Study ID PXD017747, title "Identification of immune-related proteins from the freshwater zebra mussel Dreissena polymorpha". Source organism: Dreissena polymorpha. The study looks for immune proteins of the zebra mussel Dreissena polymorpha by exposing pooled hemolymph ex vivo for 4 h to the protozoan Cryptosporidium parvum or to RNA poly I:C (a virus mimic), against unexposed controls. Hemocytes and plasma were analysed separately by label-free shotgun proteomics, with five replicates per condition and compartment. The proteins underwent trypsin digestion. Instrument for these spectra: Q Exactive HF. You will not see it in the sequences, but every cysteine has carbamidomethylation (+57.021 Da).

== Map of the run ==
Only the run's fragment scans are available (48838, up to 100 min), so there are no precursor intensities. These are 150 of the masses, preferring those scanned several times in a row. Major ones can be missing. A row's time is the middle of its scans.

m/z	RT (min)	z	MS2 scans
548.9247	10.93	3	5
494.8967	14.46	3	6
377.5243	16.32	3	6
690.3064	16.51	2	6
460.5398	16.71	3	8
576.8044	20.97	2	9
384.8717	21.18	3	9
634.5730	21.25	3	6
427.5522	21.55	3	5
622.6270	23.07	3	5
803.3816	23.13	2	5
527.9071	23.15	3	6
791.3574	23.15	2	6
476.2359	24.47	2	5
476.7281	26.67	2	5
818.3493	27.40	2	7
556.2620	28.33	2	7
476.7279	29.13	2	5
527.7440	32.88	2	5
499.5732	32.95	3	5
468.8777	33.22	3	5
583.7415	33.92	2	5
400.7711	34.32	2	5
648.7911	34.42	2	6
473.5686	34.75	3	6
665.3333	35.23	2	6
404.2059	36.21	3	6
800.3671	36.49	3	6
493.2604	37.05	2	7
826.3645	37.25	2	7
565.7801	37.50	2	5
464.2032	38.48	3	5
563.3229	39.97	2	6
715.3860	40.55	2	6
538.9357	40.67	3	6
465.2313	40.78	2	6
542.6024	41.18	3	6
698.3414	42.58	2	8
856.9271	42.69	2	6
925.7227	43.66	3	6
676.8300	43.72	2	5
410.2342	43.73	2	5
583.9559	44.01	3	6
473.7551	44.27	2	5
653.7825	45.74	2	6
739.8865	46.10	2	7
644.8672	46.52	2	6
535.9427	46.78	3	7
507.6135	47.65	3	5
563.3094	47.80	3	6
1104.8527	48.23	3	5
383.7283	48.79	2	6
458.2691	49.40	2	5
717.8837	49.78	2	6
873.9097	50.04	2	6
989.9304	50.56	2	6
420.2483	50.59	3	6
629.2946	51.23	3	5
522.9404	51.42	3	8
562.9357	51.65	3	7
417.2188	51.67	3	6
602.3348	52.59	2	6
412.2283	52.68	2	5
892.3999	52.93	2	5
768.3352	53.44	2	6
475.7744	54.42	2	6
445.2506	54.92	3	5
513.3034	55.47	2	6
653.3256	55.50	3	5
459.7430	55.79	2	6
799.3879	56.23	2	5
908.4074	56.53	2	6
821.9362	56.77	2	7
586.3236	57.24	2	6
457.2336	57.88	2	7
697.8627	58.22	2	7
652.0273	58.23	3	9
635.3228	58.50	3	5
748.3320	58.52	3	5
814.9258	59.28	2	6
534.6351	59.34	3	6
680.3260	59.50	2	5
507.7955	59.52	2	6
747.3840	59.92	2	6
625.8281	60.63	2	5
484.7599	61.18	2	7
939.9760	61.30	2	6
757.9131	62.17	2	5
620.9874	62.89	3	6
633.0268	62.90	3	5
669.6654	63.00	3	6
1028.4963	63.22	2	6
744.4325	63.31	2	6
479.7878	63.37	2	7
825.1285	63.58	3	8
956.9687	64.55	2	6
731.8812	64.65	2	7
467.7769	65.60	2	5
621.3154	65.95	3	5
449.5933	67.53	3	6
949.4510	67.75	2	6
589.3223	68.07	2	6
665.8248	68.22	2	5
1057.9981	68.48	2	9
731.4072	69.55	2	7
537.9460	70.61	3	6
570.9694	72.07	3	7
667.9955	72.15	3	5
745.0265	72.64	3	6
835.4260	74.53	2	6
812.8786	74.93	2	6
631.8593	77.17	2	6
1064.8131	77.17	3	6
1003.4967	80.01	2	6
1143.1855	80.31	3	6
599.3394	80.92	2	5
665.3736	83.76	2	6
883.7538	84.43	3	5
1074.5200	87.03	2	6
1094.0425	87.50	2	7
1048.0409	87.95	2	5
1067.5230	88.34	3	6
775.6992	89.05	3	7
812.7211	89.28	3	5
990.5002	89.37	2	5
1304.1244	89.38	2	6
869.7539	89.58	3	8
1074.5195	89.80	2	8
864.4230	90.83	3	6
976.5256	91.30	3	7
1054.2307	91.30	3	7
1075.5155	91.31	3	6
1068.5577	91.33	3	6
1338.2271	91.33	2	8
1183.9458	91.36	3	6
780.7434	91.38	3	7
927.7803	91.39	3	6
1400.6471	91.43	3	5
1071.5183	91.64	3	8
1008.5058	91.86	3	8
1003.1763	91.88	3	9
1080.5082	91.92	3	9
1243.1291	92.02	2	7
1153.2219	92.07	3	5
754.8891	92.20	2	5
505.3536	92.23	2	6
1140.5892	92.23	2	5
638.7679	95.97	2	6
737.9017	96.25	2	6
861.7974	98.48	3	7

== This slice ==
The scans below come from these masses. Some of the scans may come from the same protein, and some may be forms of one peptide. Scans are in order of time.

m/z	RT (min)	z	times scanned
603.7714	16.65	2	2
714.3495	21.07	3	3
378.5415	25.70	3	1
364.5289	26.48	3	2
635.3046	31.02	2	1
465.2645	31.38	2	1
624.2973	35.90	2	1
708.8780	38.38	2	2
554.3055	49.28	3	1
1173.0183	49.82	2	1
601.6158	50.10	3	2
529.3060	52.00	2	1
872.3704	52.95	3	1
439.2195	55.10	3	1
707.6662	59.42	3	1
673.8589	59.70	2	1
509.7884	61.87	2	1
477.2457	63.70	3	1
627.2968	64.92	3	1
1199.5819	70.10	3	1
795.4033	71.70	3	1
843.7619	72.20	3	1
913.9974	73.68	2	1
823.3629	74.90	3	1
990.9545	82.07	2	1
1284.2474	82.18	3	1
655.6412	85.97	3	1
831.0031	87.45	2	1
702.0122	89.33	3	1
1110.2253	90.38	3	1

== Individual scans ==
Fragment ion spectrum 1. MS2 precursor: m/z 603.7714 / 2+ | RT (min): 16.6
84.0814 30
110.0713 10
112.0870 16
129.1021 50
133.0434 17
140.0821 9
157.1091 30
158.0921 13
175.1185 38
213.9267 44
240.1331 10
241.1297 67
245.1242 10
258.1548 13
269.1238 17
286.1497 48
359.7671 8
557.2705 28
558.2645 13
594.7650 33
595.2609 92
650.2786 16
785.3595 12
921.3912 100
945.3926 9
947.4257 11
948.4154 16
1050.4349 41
Fragment annotation: none
Best match: unassigned

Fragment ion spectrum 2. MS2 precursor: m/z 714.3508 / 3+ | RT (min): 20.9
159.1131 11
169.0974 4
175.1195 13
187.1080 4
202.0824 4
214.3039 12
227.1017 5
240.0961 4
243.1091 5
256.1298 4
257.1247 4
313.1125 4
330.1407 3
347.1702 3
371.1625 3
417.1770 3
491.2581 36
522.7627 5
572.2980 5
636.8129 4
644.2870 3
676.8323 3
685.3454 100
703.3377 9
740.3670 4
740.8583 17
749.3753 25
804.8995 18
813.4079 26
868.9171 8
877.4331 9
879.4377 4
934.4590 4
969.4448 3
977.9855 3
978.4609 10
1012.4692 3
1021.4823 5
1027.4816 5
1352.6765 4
Fragment annotation: none
Best match: no peptide assigned

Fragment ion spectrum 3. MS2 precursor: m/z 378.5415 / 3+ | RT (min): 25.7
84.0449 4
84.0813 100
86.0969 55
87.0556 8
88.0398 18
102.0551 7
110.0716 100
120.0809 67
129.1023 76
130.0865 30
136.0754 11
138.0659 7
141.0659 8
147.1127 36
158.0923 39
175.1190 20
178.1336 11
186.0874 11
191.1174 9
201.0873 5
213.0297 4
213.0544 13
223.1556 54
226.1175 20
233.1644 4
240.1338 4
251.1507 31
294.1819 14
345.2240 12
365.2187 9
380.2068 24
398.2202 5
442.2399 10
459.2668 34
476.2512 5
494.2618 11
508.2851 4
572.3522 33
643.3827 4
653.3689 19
Fragment annotation: 84.0449 (immonium E-H2O), 84.0813 (immonium K-NH3), 86.0969 (immonium L/I), 87.0556 (immonium N), 102.0551 (immonium E), 110.0716 (immonium H), 120.0809 (immonium F), 129.1023 (y1-H2O), 130.0865 (y1-NH3), 147.1127 (y1), 201.0873 (internal EA), 223.1556 (a2), 251.1507 (b2), 294.1819 (y2), 365.2187 (y3), 380.2068 (b3-H2O), 398.2202 (b3), 442.2399 (y7++), 476.2512 (y4-H2O), 494.2618 (y4)
Best match: HIFNKEAFK (99%)
Source protein: Glyoxylate reductase/hydroxypyruvate reductase (DPMN_168429, A0A9D4IZM8)

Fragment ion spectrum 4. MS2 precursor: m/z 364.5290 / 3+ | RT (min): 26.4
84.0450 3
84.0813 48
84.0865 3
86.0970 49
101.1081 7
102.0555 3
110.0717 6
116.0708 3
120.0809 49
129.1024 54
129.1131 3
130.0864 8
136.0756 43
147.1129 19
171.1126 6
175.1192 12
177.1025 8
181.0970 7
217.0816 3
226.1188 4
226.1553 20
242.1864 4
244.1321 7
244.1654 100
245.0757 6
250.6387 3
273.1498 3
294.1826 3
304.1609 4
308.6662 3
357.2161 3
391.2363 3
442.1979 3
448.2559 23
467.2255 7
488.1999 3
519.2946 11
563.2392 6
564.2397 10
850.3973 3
Fragment annotation: 84.0450 (immonium E-H2O), 84.0813 (immonium K-NH3), 86.0970 (immonium L/I), 101.1081 (immonium K), 102.0555 (immonium E), 120.0809 (immonium F), 129.1024 (y1-H2O), 130.0864 (y1-NH3), 147.1129 (y1), 217.0816 (internal ES), 226.1553 (y2-H2O), 242.1864 (b2), 244.1321 (internal KD), 244.1654 (y2), 245.0757 (internal DE), 357.2161 (b3), 391.2363 (y3), 448.2559 (y4), 519.2946 (y5), 850.3973 (y8)
Best match: LKDESAGFPK (99%)
Source protein: TCTP domain-containing protein (DPMN_139283, A0A9D4G983)

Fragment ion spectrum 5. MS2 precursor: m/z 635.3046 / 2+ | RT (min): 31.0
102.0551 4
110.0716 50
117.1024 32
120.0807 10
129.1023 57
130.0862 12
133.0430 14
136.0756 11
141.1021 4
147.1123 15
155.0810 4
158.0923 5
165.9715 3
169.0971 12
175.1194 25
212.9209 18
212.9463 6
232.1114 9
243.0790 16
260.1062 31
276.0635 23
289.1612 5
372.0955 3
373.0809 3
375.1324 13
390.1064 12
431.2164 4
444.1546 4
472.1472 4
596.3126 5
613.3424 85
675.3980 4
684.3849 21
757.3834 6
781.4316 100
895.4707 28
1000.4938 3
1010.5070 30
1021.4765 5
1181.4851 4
Fragment annotation: 133.0430 (immonium C(cam)), 141.1021 (internal PA-CO), 158.0923 (y1-NH3), 169.0971 (internal PA), 175.1194 (y1), 232.1114 (a2), 260.1062 (b2), 276.0635 (internal CD), 289.1612 (y3), 375.1324 (b3), 390.1064 (internal CDN), 472.1472 (b4-NH3), 596.3126 (y6-NH3), 613.3424 (y6), 684.3849 (y7), 781.4316 (y8), 895.4707 (y9), 1010.5070 (y10)
Best match: VCDNPAPLNGGR (99%)
Source protein: Fibrinogen C-terminal domain-containing protein (DPMN_173086, A0A9D4E0Y3)

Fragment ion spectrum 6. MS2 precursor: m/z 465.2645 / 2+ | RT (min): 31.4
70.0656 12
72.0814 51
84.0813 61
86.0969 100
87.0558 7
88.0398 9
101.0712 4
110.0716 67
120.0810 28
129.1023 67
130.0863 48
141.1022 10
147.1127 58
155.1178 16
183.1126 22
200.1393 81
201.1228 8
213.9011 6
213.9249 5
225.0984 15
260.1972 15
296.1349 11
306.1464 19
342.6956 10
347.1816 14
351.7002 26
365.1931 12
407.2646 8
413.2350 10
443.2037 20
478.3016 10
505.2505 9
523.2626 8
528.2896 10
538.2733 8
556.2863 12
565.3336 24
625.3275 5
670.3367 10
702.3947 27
Fragment annotation: 84.0813 (immonium K-NH3), 86.0969 (immonium L/I), 87.0558 (a1), 110.0716 (immonium H), 120.0810 (immonium F), 129.1023 (y1-H2O), 130.0863 (y1-NH3), 147.1127 (y1), 200.1393 (a2), 225.0984 (internal HS), 260.1972 (y2), 296.1349 (internal HSA), 306.1464 (internal SAF), 342.6956 (y6-H2O++), 347.1816 (b3-H2O), 351.7002 (y6++), 365.1931 (b3), 407.2646 (y3), 443.2037 (internal HSAF), 478.3016 (y4), 505.2505 (b5-H2O), 523.2626 (b5), 565.3336 (y5), 670.3367 (b6), 702.3947 (y6)
Best match: NIHSAFLK (99%)
Source protein: Glyoxylate reductase/hydroxypyruvate reductase (DPMN_168429, A0A9D4IZM8)

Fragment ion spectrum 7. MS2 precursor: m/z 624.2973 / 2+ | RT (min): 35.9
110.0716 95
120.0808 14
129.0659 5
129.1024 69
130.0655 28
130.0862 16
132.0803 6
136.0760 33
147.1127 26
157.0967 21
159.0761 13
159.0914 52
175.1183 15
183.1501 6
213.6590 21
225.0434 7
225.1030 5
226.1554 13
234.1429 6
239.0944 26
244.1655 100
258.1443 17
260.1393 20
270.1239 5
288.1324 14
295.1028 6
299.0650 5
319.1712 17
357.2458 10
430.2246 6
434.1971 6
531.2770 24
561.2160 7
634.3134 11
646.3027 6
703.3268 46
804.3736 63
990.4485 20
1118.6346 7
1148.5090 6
Fragment annotation: 129.1024 (a2), 130.0862 (y1-NH3), 147.1127 (y1), 157.0967 (b2), 159.0761 (internal GT), 159.0914 (immonium W), 226.1554 (y2-H2O), 244.1655 (y2), 258.1443 (b3), 260.1393 (internal TW-CO), 270.1239 (internal TW-H2O), 288.1324 (internal TW), 430.2246 (y4), 531.2770 (y5), 646.3027 (y6), 703.3268 (y7), 804.3736 (y8), 990.4485 (y9), 1148.5090 (y11)
Best match: VGTWTGDTGEPK (99%)
Source protein: Phosphotransferase (DPMN_066705, A0A9D3YWT8)

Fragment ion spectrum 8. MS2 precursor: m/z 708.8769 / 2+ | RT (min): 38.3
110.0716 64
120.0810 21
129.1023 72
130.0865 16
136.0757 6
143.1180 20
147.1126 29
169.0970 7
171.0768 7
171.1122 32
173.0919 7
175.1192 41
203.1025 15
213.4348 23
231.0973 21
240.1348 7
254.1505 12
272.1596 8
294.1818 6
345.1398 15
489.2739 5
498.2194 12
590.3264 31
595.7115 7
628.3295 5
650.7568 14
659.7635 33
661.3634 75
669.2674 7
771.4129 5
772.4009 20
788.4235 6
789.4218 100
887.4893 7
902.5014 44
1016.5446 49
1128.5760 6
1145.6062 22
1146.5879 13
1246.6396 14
Fragment annotation: 143.1180 (a2), 171.1122 (b2), 173.0919 (internal AT), 175.1192 (y1), 203.1025 (internal TE-CO), 231.0973 (internal TE), 254.1505 (b3-H2O), 272.1596 (b3), 345.1398 (internal TEN), 489.2739 (y4), 498.2194 (b5-NH3), 590.3264 (y5), 628.3295 (b6), 661.3634 (y6), 771.4129 (y7-H2O), 772.4009 (y7-NH3), 789.4218 (y7), 902.5014 (y8), 1016.5446 (y9), 1128.5760 (y10-NH3), 1145.6062 (y10), 1246.6396 (y11)
Best match: VATENLQATNSIR (99%)
Source protein: 14-3-3 domain-containing protein (DPMN_062437, A0A9D4C8W1)

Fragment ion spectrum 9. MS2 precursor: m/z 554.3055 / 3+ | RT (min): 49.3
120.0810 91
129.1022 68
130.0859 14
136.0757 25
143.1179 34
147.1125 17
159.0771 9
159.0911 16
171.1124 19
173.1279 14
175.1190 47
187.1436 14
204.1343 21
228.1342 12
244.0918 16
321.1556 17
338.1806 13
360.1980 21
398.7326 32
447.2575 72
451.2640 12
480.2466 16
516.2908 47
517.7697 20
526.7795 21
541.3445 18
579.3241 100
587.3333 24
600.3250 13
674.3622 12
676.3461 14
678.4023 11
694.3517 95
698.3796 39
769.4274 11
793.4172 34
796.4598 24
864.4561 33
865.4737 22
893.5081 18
Fragment annotation: 136.0757 (immonium Y), 143.1179 (a2), 171.1124 (b2), 175.1190 (y1), 228.1342 (internal GVA), 244.0918 (internal NE), 321.1556 (y2-NH3), 338.1806 (y2), 451.2640 (y3), 579.3241 (y5), 676.3461 (y6-H2O), 694.3517 (y6), 698.3796 (b7), 793.4172 (y7), 864.4561 (y8)
Best match: VAKNEVGVAVDGALYR (99%)
Source protein: Phosphotransferase (DPMN_066705, A0A9D3YWT8)

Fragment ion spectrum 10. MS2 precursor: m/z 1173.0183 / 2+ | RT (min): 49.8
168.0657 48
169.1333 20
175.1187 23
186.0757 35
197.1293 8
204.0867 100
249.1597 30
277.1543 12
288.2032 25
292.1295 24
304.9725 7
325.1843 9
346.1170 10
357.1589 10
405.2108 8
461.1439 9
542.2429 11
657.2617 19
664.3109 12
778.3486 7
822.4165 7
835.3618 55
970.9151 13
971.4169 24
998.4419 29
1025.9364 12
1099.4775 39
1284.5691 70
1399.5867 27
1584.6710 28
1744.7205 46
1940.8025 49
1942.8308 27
Fragment annotation: 169.1333 (internal PV-CO), 175.1187 (y1), 197.1293 (internal PV), 249.1597 (a2), 277.1543 (b2), 288.2032 (y2), 292.1295 (internal YQ), 325.1843 (internal QPV), 346.1170 (internal CGQ), 357.1589 (internal PVC), 405.2108 (b3), 461.1439 (internal CGQD), 657.2617 (internal PVCGQD), 664.3109 (y5), 778.3486 (y6), 835.3618 (y7), 970.9151 (y17++), 971.4169 (y17++ M+1), 998.4419 (y8), 1025.9364 (y18-H2O++), 1099.4775 (y9), 1284.5691 (y11), 1399.5867 (y12), 1584.6710 (y14), 1744.7205 (y15), 1940.8025 (y17)
Best match: IYQPVCGQDGQTYGNSCELR (99%)
Source protein: Kazal-like domain-containing protein (DPMN_176820, A0A9D4E944)

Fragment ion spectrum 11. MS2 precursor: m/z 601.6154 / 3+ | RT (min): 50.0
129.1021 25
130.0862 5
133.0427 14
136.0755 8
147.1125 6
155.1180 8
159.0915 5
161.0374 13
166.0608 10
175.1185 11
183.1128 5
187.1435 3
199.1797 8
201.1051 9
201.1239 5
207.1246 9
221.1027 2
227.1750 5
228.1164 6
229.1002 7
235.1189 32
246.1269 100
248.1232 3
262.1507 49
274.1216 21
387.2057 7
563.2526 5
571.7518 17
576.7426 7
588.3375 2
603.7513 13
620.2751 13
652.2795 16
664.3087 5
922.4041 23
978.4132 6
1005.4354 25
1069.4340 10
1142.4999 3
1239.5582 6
Fragment annotation: 133.0427 (a1), 159.0915 (immonium W), 175.1185 (y1), 199.1797 (internal II-CO), 207.1246 (internal PH-CO), 227.1750 (internal II), 235.1189 (internal PH), 246.1269 (a2), 262.1507 (y2), 274.1216 (b2), 387.2057 (b3), 563.2526 (y4), 571.7518 (y10-CH4SO++), 603.7513 (y10++), 620.2751 (y11-CH4SO++), 652.2795 (y11++), 664.3087 (y5), 922.4041 (y8), 1005.4354 (y9-CH4SO), 1069.4340 (y9), 1142.4999 (y10-CH4SO)
Best match: CIILPHM[+15.9949]GSNTWDSR (99%)
Source protein: Glyoxylate reductase/hydroxypyruvate reductase (DPMN_168429, A0A9D4IZM8)

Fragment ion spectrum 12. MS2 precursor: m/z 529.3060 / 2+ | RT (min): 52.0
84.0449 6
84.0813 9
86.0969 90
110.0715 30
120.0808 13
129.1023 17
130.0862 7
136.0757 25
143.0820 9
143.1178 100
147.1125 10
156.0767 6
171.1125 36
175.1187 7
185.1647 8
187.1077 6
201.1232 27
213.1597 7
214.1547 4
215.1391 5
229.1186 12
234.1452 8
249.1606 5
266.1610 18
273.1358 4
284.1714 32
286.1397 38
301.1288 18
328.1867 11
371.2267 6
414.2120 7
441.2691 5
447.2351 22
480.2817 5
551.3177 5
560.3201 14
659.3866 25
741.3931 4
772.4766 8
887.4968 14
Fragment annotation: 84.0813 (immonium K-NH3), 86.0969 (immonium L/I), 110.0715 (immonium H), 129.1023 (y1-H2O), 130.0862 (y1-NH3), 136.0757 (immonium Y), 143.1178 (a2), 147.1125 (y1), 171.1125 (b2), 185.1647 (internal IV-CO), 201.1232 (internal LD-CO), 213.1597 (internal IV), 229.1186 (internal LD), 266.1610 (y2-H2O), 273.1358 (internal YH-CO), 284.1714 (y2), 286.1397 (b3), 301.1288 (internal YH), 328.1867 (internal DIV), 414.2120 (internal IYH), 441.2691 (internal LDIV), 447.2351 (y3), 480.2817 (b5-H2O), 560.3201 (y4), 659.3866 (y5), 772.4766 (y6), 887.4968 (y7)
Best match: GLDIVIYHK (99%)
Source protein: TCTP domain-containing protein (DPMN_139283, A0A9D4G983)

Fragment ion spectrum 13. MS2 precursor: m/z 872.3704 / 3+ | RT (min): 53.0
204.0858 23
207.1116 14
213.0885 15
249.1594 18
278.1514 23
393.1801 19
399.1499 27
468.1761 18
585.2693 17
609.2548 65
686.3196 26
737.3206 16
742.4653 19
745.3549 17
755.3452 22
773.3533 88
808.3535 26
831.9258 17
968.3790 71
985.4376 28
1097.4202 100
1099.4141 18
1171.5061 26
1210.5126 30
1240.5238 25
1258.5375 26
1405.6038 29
Fragment annotation: 213.0885 (internal PD), 278.1514 (y2), 393.1801 (y3), 399.1499 (internal PDGE), 585.2693 (b6), 609.2548 (y5), 686.3196 (b7), 737.3206 (y6), 745.3549 (a8), 755.3452 (b8-H2O), 773.3533 (b8), 808.3535 (y7), 968.3790 (y8), 985.4376 (b10), 1097.4202 (y9), 1171.5061 (b12), 1210.5126 (y10), 1240.5238 (b13-H2O), 1258.5375 (b13), 1405.6038 (b14)
Best match: GADRNATSPDGESFIECAQTDDMK (99%)
Source protein: Myotrophin (DPMN_006282, A0A9D4RXL2)

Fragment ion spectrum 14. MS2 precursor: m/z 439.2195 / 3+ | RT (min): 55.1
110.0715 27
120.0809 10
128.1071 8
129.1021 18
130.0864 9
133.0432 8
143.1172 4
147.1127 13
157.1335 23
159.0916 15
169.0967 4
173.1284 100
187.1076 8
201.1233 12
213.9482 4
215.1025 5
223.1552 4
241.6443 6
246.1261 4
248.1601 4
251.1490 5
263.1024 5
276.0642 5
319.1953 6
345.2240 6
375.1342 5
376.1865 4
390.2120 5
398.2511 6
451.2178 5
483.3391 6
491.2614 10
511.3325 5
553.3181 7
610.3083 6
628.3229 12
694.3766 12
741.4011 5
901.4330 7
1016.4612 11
Fragment annotation: 110.0715 (immonium H), 129.1021 (y1-H2O), 130.0864 (y1-NH3), 133.0432 (immonium C(cam)), 147.1127 (y1), 159.0916 (immonium W), 173.1284 (a2), 187.1076 (internal VD-CO), 201.1233 (b2), 215.1025 (internal VD), 223.1552 (internal IH-CO), 251.1490 (internal IH), 276.0642 (internal DC), 375.1342 (internal VDC), 390.2120 (y3), 451.2178 (y7++), 491.2614 (y4), 610.3083 (y5-H2O), 628.3229 (y5), 741.4011 (y6), 901.4330 (y7), 1016.4612 (y8)
Best match: SIVDCIHTGWK (99%)
Source protein: SRCR domain-containing protein (DPMN_026702, A0A9D4LTW9)

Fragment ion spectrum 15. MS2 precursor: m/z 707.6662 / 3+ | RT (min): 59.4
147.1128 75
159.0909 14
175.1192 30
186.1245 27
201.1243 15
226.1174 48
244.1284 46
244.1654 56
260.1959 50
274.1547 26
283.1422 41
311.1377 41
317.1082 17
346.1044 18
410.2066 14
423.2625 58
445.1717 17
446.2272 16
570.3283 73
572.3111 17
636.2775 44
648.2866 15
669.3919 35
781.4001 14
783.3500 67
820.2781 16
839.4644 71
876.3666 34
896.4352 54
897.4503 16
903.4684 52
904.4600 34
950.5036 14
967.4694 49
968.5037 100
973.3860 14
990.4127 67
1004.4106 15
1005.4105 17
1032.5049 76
Fragment annotation: 147.1128 (y1), 226.1174 (b2-H2O), 244.1284 (b2), 260.1959 (y2), 283.1422 (internal FY-CO), 311.1377 (internal FY), 317.1082 (internal SDN), 410.2066 (internal VFY), 423.2625 (y3), 446.2272 (b4), 570.3283 (y4), 648.2866 (b6), 669.3919 (y5), 839.4644 (y7-CH4SO), 876.3666 (b8), 903.4684 (y7), 968.5037 (y8-CH4SO), 973.3860 (b9-NH3), 990.4127 (b9), 1032.5049 (y8)
Best match: DKTTSDNNNVESM[+15.9949]VFYLK (99%)
Source protein: 14-3-3 domain-containing protein (DPMN_187485, A0A9D4I938)

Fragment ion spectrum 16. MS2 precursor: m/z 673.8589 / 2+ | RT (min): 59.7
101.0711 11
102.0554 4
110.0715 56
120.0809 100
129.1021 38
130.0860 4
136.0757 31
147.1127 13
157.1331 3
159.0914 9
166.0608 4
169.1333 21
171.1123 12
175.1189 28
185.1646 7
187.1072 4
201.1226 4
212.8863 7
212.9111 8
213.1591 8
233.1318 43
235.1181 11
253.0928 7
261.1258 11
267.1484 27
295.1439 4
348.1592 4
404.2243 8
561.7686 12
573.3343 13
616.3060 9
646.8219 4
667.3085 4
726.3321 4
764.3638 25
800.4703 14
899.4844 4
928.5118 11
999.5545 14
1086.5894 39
Fragment annotation: 101.0711 (immonium Q), 102.0554 (immonium E), 175.1189 (y1), 233.1318 (a2), 261.1258 (b2), 348.1592 (b3), 573.3343 (y5), 800.4703 (y7), 928.5118 (y8), 999.5545 (y9), 1086.5894 (y10)
Best match: M[+15.9949]ISAQNLGEIVR (99%)
Source protein: Phosphotransferase (DPMN_066705, A0A9D3YWT8)

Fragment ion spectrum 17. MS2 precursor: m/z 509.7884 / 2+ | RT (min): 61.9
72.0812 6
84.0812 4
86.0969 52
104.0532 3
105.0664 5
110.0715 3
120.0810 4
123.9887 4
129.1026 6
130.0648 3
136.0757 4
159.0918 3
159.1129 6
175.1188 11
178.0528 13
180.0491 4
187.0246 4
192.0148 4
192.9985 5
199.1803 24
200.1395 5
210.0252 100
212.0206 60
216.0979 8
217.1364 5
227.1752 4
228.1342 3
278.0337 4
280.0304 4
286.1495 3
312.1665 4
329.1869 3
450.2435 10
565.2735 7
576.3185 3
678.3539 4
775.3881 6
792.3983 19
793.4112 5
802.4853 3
Fragment annotation: 86.0969 (immonium L/I), 120.0810 (immonium F), 175.1188 (y1), 199.1803 (a2), 227.1752 (b2), 286.1495 (y2-NH3), 450.2435 (y3), 565.2735 (y4), 678.3539 (y5), 792.3983 (y6)
Best match: LINIDFQR (99%)
Source protein: Prolyl endopeptidase (DPMN_021458, A0A9D4S9Z4)

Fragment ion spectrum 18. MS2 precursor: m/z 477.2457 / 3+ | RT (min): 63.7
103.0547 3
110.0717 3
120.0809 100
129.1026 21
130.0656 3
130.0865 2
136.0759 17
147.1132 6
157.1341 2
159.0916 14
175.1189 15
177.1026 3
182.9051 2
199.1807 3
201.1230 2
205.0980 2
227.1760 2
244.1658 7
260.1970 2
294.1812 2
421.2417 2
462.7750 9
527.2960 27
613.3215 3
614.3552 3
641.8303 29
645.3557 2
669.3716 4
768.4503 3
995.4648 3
Fragment annotation: 120.0809 (immonium F), 136.0759 (immonium Y), 175.1189 (y1), 177.1026 (a2), 205.0980 (b2), 462.7750 (y7++), 527.2960 (y8++), 613.3215 (y10++), 641.8303 (y11++), 669.3716 (y5), 768.4503 (y6), 995.4648 (b9)
Best match: FGGDERVYAFLR (99%)
Source protein: Coactosin-like protein (DPMN_170267, A0A9D4DYX7)

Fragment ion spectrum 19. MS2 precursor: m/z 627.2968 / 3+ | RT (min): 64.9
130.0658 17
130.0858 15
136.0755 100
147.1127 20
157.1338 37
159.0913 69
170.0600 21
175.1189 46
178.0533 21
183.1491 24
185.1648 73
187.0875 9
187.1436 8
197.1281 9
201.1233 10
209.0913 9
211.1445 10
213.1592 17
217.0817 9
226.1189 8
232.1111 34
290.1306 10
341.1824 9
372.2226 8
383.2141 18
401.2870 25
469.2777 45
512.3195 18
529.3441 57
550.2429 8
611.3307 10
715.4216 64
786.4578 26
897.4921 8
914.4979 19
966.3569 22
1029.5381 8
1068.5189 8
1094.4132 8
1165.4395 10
Fragment annotation: 136.0755 (immonium Y), 159.0913 (immonium W), 175.1189 (y1), 401.2870 (y3), 512.3195 (y4-NH3), 529.3441 (y4), 715.4216 (y5), 786.4578 (y6), 897.4921 (y7-NH3), 966.3569 (b9), 1029.5381 (y8), 1094.4132 (b10), 1165.4395 (b11)
Best match: YGGYHSDADQAWQLLR (90%)
Source protein: Alpha-N-acetylglucosaminidase (DPMN_036022, A0A9D4MBT2)

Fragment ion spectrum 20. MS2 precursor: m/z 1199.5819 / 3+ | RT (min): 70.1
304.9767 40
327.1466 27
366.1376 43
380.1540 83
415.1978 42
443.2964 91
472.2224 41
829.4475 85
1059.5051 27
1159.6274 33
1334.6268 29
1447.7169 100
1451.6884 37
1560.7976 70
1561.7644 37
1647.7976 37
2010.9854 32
Fragment annotation: 415.1978 (b3), 443.2964 (y4), 472.2224 (b4), 829.4475 (y8), 1059.5051 (y10), 1447.7169 (y26++), 1647.7976 (y15)
Best match: DIWGTEPTEFKLPAPHESPLQYDDSNNAPAKK selected as M+1 (90%)
Source protein: Alpha-1,4 glucan phosphorylase (DPMN_089197, A0A9D4KVI1)

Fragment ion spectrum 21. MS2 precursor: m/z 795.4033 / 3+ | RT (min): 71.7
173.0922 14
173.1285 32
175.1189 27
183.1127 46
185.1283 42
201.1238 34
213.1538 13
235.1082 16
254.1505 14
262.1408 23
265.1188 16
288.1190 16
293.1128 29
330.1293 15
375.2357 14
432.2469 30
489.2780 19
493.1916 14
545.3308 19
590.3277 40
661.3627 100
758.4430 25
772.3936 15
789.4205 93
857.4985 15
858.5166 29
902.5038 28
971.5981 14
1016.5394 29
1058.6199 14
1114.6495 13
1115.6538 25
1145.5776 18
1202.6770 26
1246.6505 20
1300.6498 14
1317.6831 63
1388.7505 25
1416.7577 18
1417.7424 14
Against scan 8, this peptide measures about 967.45 Da heavier. The peaks in common include that scan's y1, y4, y5, y6, y7, y8, y9 and y11.
Fragment annotation: 173.0922 (internal AT), 173.1285 (internal SI-CO), 175.1189 (y1), 183.1127 (internal SI-H2O), 185.1283 (b2), 201.1238 (internal SI), 235.1082 (internal AY), 265.1188 (internal YE-CO), 293.1128 (internal YE), 330.1293 (internal EEA), 375.2357 (y3), 489.2780 (y4), 493.1916 (internal AYEE), 590.3277 (y5), 661.3627 (y6), 772.3936 (y7-NH3), 789.4205 (y7), 902.5038 (y8), 1016.5394 (y9), 1145.5776 (y10), 1246.6505 (y11), 1300.6498 (y12-NH3), 1317.6831 (y12), 1416.7577 (y13)
Best match: IAYEEAYKVATENLQATNSIR (90%)
Source protein: 14-3-3 domain-containing protein (DPMN_062437, A0A9D4C8W1)

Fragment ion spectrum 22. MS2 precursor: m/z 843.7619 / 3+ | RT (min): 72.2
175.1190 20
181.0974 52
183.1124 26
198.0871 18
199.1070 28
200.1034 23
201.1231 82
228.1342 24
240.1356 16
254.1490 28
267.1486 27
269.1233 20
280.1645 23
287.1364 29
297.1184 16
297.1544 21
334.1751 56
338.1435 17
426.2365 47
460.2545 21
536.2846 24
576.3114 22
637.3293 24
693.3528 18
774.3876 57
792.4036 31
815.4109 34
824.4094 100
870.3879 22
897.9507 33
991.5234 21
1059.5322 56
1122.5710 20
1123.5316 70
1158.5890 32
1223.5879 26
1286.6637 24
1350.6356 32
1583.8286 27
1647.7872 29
Fragment annotation: none
Best match: unidentified

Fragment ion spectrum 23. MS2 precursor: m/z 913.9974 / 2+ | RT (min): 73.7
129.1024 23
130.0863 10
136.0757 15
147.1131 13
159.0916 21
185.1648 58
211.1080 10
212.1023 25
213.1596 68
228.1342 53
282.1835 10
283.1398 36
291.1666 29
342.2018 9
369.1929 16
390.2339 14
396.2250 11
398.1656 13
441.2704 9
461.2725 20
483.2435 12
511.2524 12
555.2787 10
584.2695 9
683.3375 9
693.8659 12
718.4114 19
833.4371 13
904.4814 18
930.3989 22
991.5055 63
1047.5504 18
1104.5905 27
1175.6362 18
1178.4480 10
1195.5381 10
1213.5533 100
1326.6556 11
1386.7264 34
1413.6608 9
Fragment annotation: 129.1024 (y1-H2O), 130.0863 (y1-NH3), 147.1131 (y1), 185.1648 (a2), 212.1023 (internal PN), 213.1596 (b2), 283.1398 (internal PNA), 291.1666 (y3), 342.2018 (internal LLD), 390.2339 (y4), 396.2250 (internal PNAL), 398.1656 (internal DPNA), 441.2704 (b4), 461.2725 (y5), 693.8659 (y15++), 718.4114 (y8), 833.4371 (y9), 904.4814 (y10), 991.5055 (y11), 1104.5905 (y12), 1175.6362 (y13), 1386.7264 (y15)
Best match: VLLDPNALSADGTVAVSGK (99%)
Source protein: Prolyl endopeptidase (DPMN_021458, A0A9D4S9Z4)

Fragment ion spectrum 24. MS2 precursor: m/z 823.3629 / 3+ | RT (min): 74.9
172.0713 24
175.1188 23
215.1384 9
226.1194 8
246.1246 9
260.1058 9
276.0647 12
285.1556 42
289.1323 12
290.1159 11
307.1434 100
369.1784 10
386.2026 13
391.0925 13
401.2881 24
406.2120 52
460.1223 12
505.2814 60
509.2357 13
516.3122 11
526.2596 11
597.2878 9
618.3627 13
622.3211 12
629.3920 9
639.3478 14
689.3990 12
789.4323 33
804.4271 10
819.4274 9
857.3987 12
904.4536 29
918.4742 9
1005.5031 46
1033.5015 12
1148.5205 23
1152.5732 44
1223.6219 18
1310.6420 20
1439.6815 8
Fragment annotation: 172.0713 (b2), 215.1384 (internal LT), 260.1058 (internal VC), 276.0647 (internal CD), 285.1556 (b3), 289.1323 (y2-H2O), 290.1159 (y2-NH3), 307.1434 (y2), 369.1784 (b4-NH3), 386.2026 (b4), 391.0925 (internal CDD), 406.2120 (y3), 505.2814 (y4), 526.2596 (b6-H2O), 618.3627 (y5), 639.3478 (b7-H2O), 689.3990 (y6), 804.4271 (y7), 918.4742 (y8), 1033.5015 (y9), 1148.5205 (y10)
Best match: NGLTGTICDDSWDDNDAIVVCK (99%)
Source protein: SRCR domain-containing protein (DPMN_026702, A0A9D4LTW9)

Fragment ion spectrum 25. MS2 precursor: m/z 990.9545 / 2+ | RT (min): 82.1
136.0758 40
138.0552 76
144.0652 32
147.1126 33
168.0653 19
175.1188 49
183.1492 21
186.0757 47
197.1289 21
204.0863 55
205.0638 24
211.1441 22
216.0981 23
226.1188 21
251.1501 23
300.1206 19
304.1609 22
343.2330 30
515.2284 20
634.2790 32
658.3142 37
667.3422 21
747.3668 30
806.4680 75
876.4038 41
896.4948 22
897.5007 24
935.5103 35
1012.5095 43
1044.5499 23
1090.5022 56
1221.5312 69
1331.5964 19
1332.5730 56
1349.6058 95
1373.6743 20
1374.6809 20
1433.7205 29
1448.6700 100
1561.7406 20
Fragment annotation: 175.1188 (y1), 205.0638 (b2), 216.0981 (internal NT), 304.1609 (y2), 515.2284 (b5-H2O), 634.2790 (y5), 747.3668 (y6), 876.4038 (y7), 1090.5022 (y9), 1221.5312 (y10), 1331.5964 (y11-H2O), 1332.5730 (y11-NH3), 1349.6058 (y11), 1448.6700 (y12), 1561.7406 (y13)
Best match: GM[+15.9949]NTLVQMVDELSNEER (99%)
Source protein: 14-3-3 domain-containing protein (DPMN_187485, A0A9D4I938)

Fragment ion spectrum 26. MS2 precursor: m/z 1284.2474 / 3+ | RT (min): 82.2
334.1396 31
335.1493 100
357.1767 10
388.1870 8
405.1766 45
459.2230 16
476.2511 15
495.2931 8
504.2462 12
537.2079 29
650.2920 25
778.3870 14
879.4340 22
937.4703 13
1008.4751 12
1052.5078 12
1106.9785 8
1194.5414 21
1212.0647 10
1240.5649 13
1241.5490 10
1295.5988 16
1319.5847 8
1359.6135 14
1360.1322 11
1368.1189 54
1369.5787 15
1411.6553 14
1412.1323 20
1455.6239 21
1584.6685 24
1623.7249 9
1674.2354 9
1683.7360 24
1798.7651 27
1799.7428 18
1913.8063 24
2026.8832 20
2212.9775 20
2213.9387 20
Fragment annotation: 334.1396 (b3), 335.1493 (y2), 357.1767 (internal GEAV), 405.1766 (b4), 476.2511 (a5), 504.2462 (b5), 537.2079 (y4), 650.2920 (y5), 778.3870 (y6), 879.4340 (y7), 1008.4751 (y8), 1106.9785 (y18++), 1194.5414 (y10), 1212.0647 (y20++), 1240.5649 (y21++), 1295.5988 (y11), 1319.5847 (y23++), 1359.6135 (y24-NH3++), 1368.1189 (y24++), 1411.6553 (y25++), 1455.6239 (y12), 1584.6685 (y13), 1623.7249 (y29++), 1674.2354 (y30++), 1683.7360 (y14), 1798.7651 (y15), 1913.8063 (y16), 2026.8832 (y17), 2212.9775 (y18)
Best match: FGEAVTGGYFSPGTGPIWLDDVECTGEETKLSDCR (99%)
Source protein: SRCR domain-containing protein (DPMN_026702, A0A9D4LTW9)

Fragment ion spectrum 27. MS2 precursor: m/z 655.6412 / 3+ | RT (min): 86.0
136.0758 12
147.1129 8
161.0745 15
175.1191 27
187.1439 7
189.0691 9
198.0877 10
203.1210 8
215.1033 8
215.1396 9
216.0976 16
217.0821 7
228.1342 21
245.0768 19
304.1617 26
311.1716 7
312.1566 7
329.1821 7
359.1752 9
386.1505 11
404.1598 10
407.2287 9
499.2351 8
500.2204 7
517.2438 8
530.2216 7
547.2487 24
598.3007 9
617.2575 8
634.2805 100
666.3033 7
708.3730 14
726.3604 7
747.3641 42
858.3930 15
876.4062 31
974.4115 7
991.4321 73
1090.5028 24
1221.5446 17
Relative to scan 25, this peptide measures about 15.99 Da lighter. The peaks in common include scan 25's y1, y2, y5, y6, y7, y9 and y10. Shifted by that mass: that scan's b2 to 189.0691.
Fragment annotation: 161.0745 (a2), 175.1191 (y1), 187.1439 (internal TL-CO), 189.0691 (b2), 198.0877 (internal NT-H2O), 215.1033 (internal VD), 215.1396 (internal TL), 216.0976 (internal NT), 217.0821 (internal DE-CO), 228.1342 (internal VQ), 245.0768 (internal DE), 304.1617 (y2), 311.1716 (internal NTL-H2O), 329.1821 (internal NTL), 359.1752 (internal VQM), 386.1505 (b4-H2O), 404.1598 (b4), 499.2351 (b5-H2O), 500.2204 (b5-NH3), 517.2438 (b5), 530.2216 (y4-NH3), 547.2487 (y4), 598.3007 (b6-H2O), 617.2575 (y5-NH3), 634.2805 (y5), 666.3033 (y11-H2O++), 726.3604 (b7-H2O), 747.3641 (y6), 858.3930 (b8-NH3), 876.4062 (y7), 974.4115 (y8-NH3), 991.4321 (y8), 1090.5028 (y9), 1221.5446 (y10)
Best match: GMNTLVQMVDELSNEER (99%)
Source protein: 14-3-3 domain-containing protein (DPMN_187485, A0A9D4I938)

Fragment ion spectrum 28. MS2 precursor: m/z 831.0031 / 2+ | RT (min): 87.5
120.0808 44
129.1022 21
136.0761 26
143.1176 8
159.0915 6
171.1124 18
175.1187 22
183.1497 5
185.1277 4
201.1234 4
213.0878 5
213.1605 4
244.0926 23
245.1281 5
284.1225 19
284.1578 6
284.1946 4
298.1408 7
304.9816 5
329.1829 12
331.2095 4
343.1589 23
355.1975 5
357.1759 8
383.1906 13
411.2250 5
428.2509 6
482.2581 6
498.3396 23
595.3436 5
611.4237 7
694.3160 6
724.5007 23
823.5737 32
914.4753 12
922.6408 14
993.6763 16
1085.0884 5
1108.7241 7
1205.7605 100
Fragment annotation: 143.1176 (a2), 171.1124 (b2), 175.1187 (y1), 213.0878 (internal PD), 213.1605 (internal VI), 244.0926 (internal AGD), 284.1225 (internal PDA), 343.1589 (b4), 357.1759 (internal AGDL), 383.1906 (internal GDLP), 482.2581 (internal PDAVV), 498.3396 (y4), 595.3436 (internal PDAVVI), 611.4237 (y5), 724.5007 (y6), 823.5737 (y7), 922.6408 (y8), 993.6763 (y9), 1205.7605 (y11)
Best match: VAGDLPDAVVIIPILR (99%)
Source protein: ADP-sugar pyrophosphatase (DPMN_117768, A0A9D4GJL7)

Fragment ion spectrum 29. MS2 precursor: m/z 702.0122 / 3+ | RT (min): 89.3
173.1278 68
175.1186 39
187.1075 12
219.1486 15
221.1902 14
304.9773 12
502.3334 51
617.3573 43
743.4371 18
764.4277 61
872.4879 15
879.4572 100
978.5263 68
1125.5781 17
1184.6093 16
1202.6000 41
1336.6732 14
Fragment annotation: 175.1186 (y1), 187.1075 (b2), 502.3334 (y4), 617.3573 (y5), 764.4277 (y6), 879.4572 (y7), 978.5263 (y8), 1125.5781 (y9), 1336.6732 (y12-H2O)
Best match: VSYADDVGATFVDFDTLLR (90%)
Source protein: Glyoxylate reductase/hydroxypyruvate reductase (DPMN_168429, A0A9D4IZM8)

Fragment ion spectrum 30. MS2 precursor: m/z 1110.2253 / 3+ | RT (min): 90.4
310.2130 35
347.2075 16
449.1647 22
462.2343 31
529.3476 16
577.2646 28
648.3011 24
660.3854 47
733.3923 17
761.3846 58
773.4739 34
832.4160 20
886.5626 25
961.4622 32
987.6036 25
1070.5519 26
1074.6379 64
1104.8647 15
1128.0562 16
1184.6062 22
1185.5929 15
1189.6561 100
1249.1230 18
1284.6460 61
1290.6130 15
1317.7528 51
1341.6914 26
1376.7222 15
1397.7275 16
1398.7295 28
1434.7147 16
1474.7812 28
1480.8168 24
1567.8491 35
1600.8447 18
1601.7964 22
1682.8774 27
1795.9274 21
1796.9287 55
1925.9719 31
Fragment annotation: 347.2075 (b3), 449.1647 (internal AFDD), 462.2343 (b4), 529.3476 (y4), 577.2646 (b5), 648.3011 (b6), 660.3854 (y5), 733.3923 (a7), 761.3846 (b7), 773.4739 (y6), 832.4160 (b8), 886.5626 (y7), 961.4622 (b9), 987.6036 (y8), 1070.5519 (y18++), 1074.6379 (y9), 1128.0562 (y19++), 1184.6062 (y20++), 1189.6561 (y10), 1249.1230 (y21++), 1284.6460 (y22++), 1290.6130 (b12), 1317.7528 (y11), 1376.7222 (y24++), 1480.8168 (y12), 1567.8491 (y13), 1682.8774 (y14), 1925.9719 (y16)
Best match: KAFDDAIAELDTLNEDSYKDSTLIMQLLR (99%)
Source protein: 14-3-3 domain-containing protein (DPMN_187485, A0A9D4I938)

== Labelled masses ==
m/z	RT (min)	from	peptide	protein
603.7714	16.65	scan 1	unknown	-
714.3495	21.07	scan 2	unknown	-
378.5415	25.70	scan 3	HIFNKEAFK	Glyoxylate reductase/hydroxypyruvate reductase (A0A9D4IZM8)
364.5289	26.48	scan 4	LKDESAGFPK	TCTP domain-containing protein (A0A9D4G983)
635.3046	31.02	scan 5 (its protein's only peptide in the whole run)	VCDNPAPLNGGR	Fibrinogen C-terminal domain-containing protein (A0A9D4E0Y3) (rests on one peptide)
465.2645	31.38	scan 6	NIHSAFLK	Glyoxylate reductase/hydroxypyruvate reductase (A0A9D4IZM8)
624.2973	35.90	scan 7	VGTWTGDTGEPK	Phosphotransferase (A0A9D3YWT8)
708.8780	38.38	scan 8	VATENLQATNSIR	14-3-3 domain-containing protein (A0A9D4C8W1)
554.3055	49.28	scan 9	VAKNEVGVAVDGALYR	Phosphotransferase (A0A9D3YWT8)
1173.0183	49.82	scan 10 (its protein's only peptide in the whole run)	IYQPVCGQDGQTYGNSCELR	Kazal-like domain-containing protein (A0A9D4E944) (rests on one peptide)
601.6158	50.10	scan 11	CIILPHM[+15.9949]GSNTWDSR	Glyoxylate reductase/hydroxypyruvate reductase (A0A9D4IZM8)
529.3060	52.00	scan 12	GLDIVIYHK	TCTP domain-containing protein (A0A9D4G983)
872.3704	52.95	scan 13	GADRNATSPDGESFIECAQTDDMK	Myotrophin (A0A9D4RXL2)
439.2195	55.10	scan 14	SIVDCIHTGWK	SRCR domain-containing protein (A0A9D4LTW9)
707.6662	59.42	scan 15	DKTTSDNNNVESM[+15.9949]VFYLK	14-3-3 domain-containing protein (A0A9D4I938)
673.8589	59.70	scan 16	M[+15.9949]ISAQNLGEIVR	Phosphotransferase (A0A9D3YWT8)
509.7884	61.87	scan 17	LINIDFQR	Prolyl endopeptidase (A0A9D4S9Z4)
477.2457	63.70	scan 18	FGGDERVYAFLR	Coactosin-like protein (A0A9D4DYX7)
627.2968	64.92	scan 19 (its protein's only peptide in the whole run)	YGGYHSDADQAWQLLR	Alpha-N-acetylglucosaminidase (A0A9D4MBT2) (rests on one peptide)
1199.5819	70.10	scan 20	DIWGTEPTEFKLPAPHESPLQYDDSNNAPAKK selected as M+1	Alpha-1,4 glucan phosphorylase (A0A9D4KVI1)
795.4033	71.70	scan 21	IAYEEAYKVATENLQATNSIR	14-3-3 domain-containing protein (A0A9D4C8W1)
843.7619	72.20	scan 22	unknown	-
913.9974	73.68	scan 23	VLLDPNALSADGTVAVSGK	Prolyl endopeptidase (A0A9D4S9Z4)
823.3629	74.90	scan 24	NGLTGTICDDSWDDNDAIVVCK	SRCR domain-containing protein (A0A9D4LTW9)
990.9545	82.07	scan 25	GM[+15.9949]NTLVQMVDELSNEER	14-3-3 domain-containing protein (A0A9D4I938)
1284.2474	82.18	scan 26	FGEAVTGGYFSPGTGPIWLDDVECTGEETKLSDCR	SRCR domain-containing protein (A0A9D4LTW9)
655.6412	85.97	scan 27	GMNTLVQMVDELSNEER	14-3-3 domain-containing protein (A0A9D4I938)
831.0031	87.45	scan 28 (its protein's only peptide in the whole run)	VAGDLPDAVVIIPILR	ADP-sugar pyrophosphatase (A0A9D4GJL7) (rests on one peptide)
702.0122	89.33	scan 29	VSYADDVGATFVDFDTLLR	Glyoxylate reductase/hydroxypyruvate reductase (A0A9D4IZM8)
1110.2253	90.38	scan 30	KAFDDAIAELDTLNEDSYKDSTLIMQLLR	14-3-3 domain-containing protein (A0A9D4I938)

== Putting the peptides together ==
- Scans 3, 6, 11 and 29: 4 peptides of Glyoxylate reductase/hydroxypyruvate reductase (DPMN_168429, A0A9D4IZM8). These scans cover residues 186-204, 221-229, 285-299 and 309-316 of its 325 residues.
- Scans 4 and 12: 2 peptides of TCTP domain-containing protein (DPMN_139283, A0A9D4G983). These scans cover residues 69-87 of its 181 residues.
- Scans 7, 9 and 16: 3 peptides of Phosphotransferase (DPMN_066705, A0A9D3YWT8). These scans cover residues 304-315, 358-369 and 461-476 of its 573 residues.
- Scans 8 and 21: 2 peptides of 14-3-3 domain-containing protein (DPMN_062437, A0A9D4C8W1). These scans cover residues 146-166 of its 237 residues.
- Scans 14, 24 and 26: 3 peptides of SRCR domain-containing protein (DPMN_026702, A0A9D4LTW9). These scans cover residues 122-132, 217-238 and 244-278 of its 406 residues.
- Scans 15, 25, 27 and 30: 3 peptides of 14-3-3 domain-containing protein (DPMN_187485, A0A9D4I938). These scans cover residues 27-43, 113-130 and 203-231 of its 251 residues.
- Scans 17 and 23: 2 peptides of Prolyl endopeptidase (DPMN_021458, A0A9D4S9Z4). These scans cover residues 107-125 and 308-315 of its 704 residues.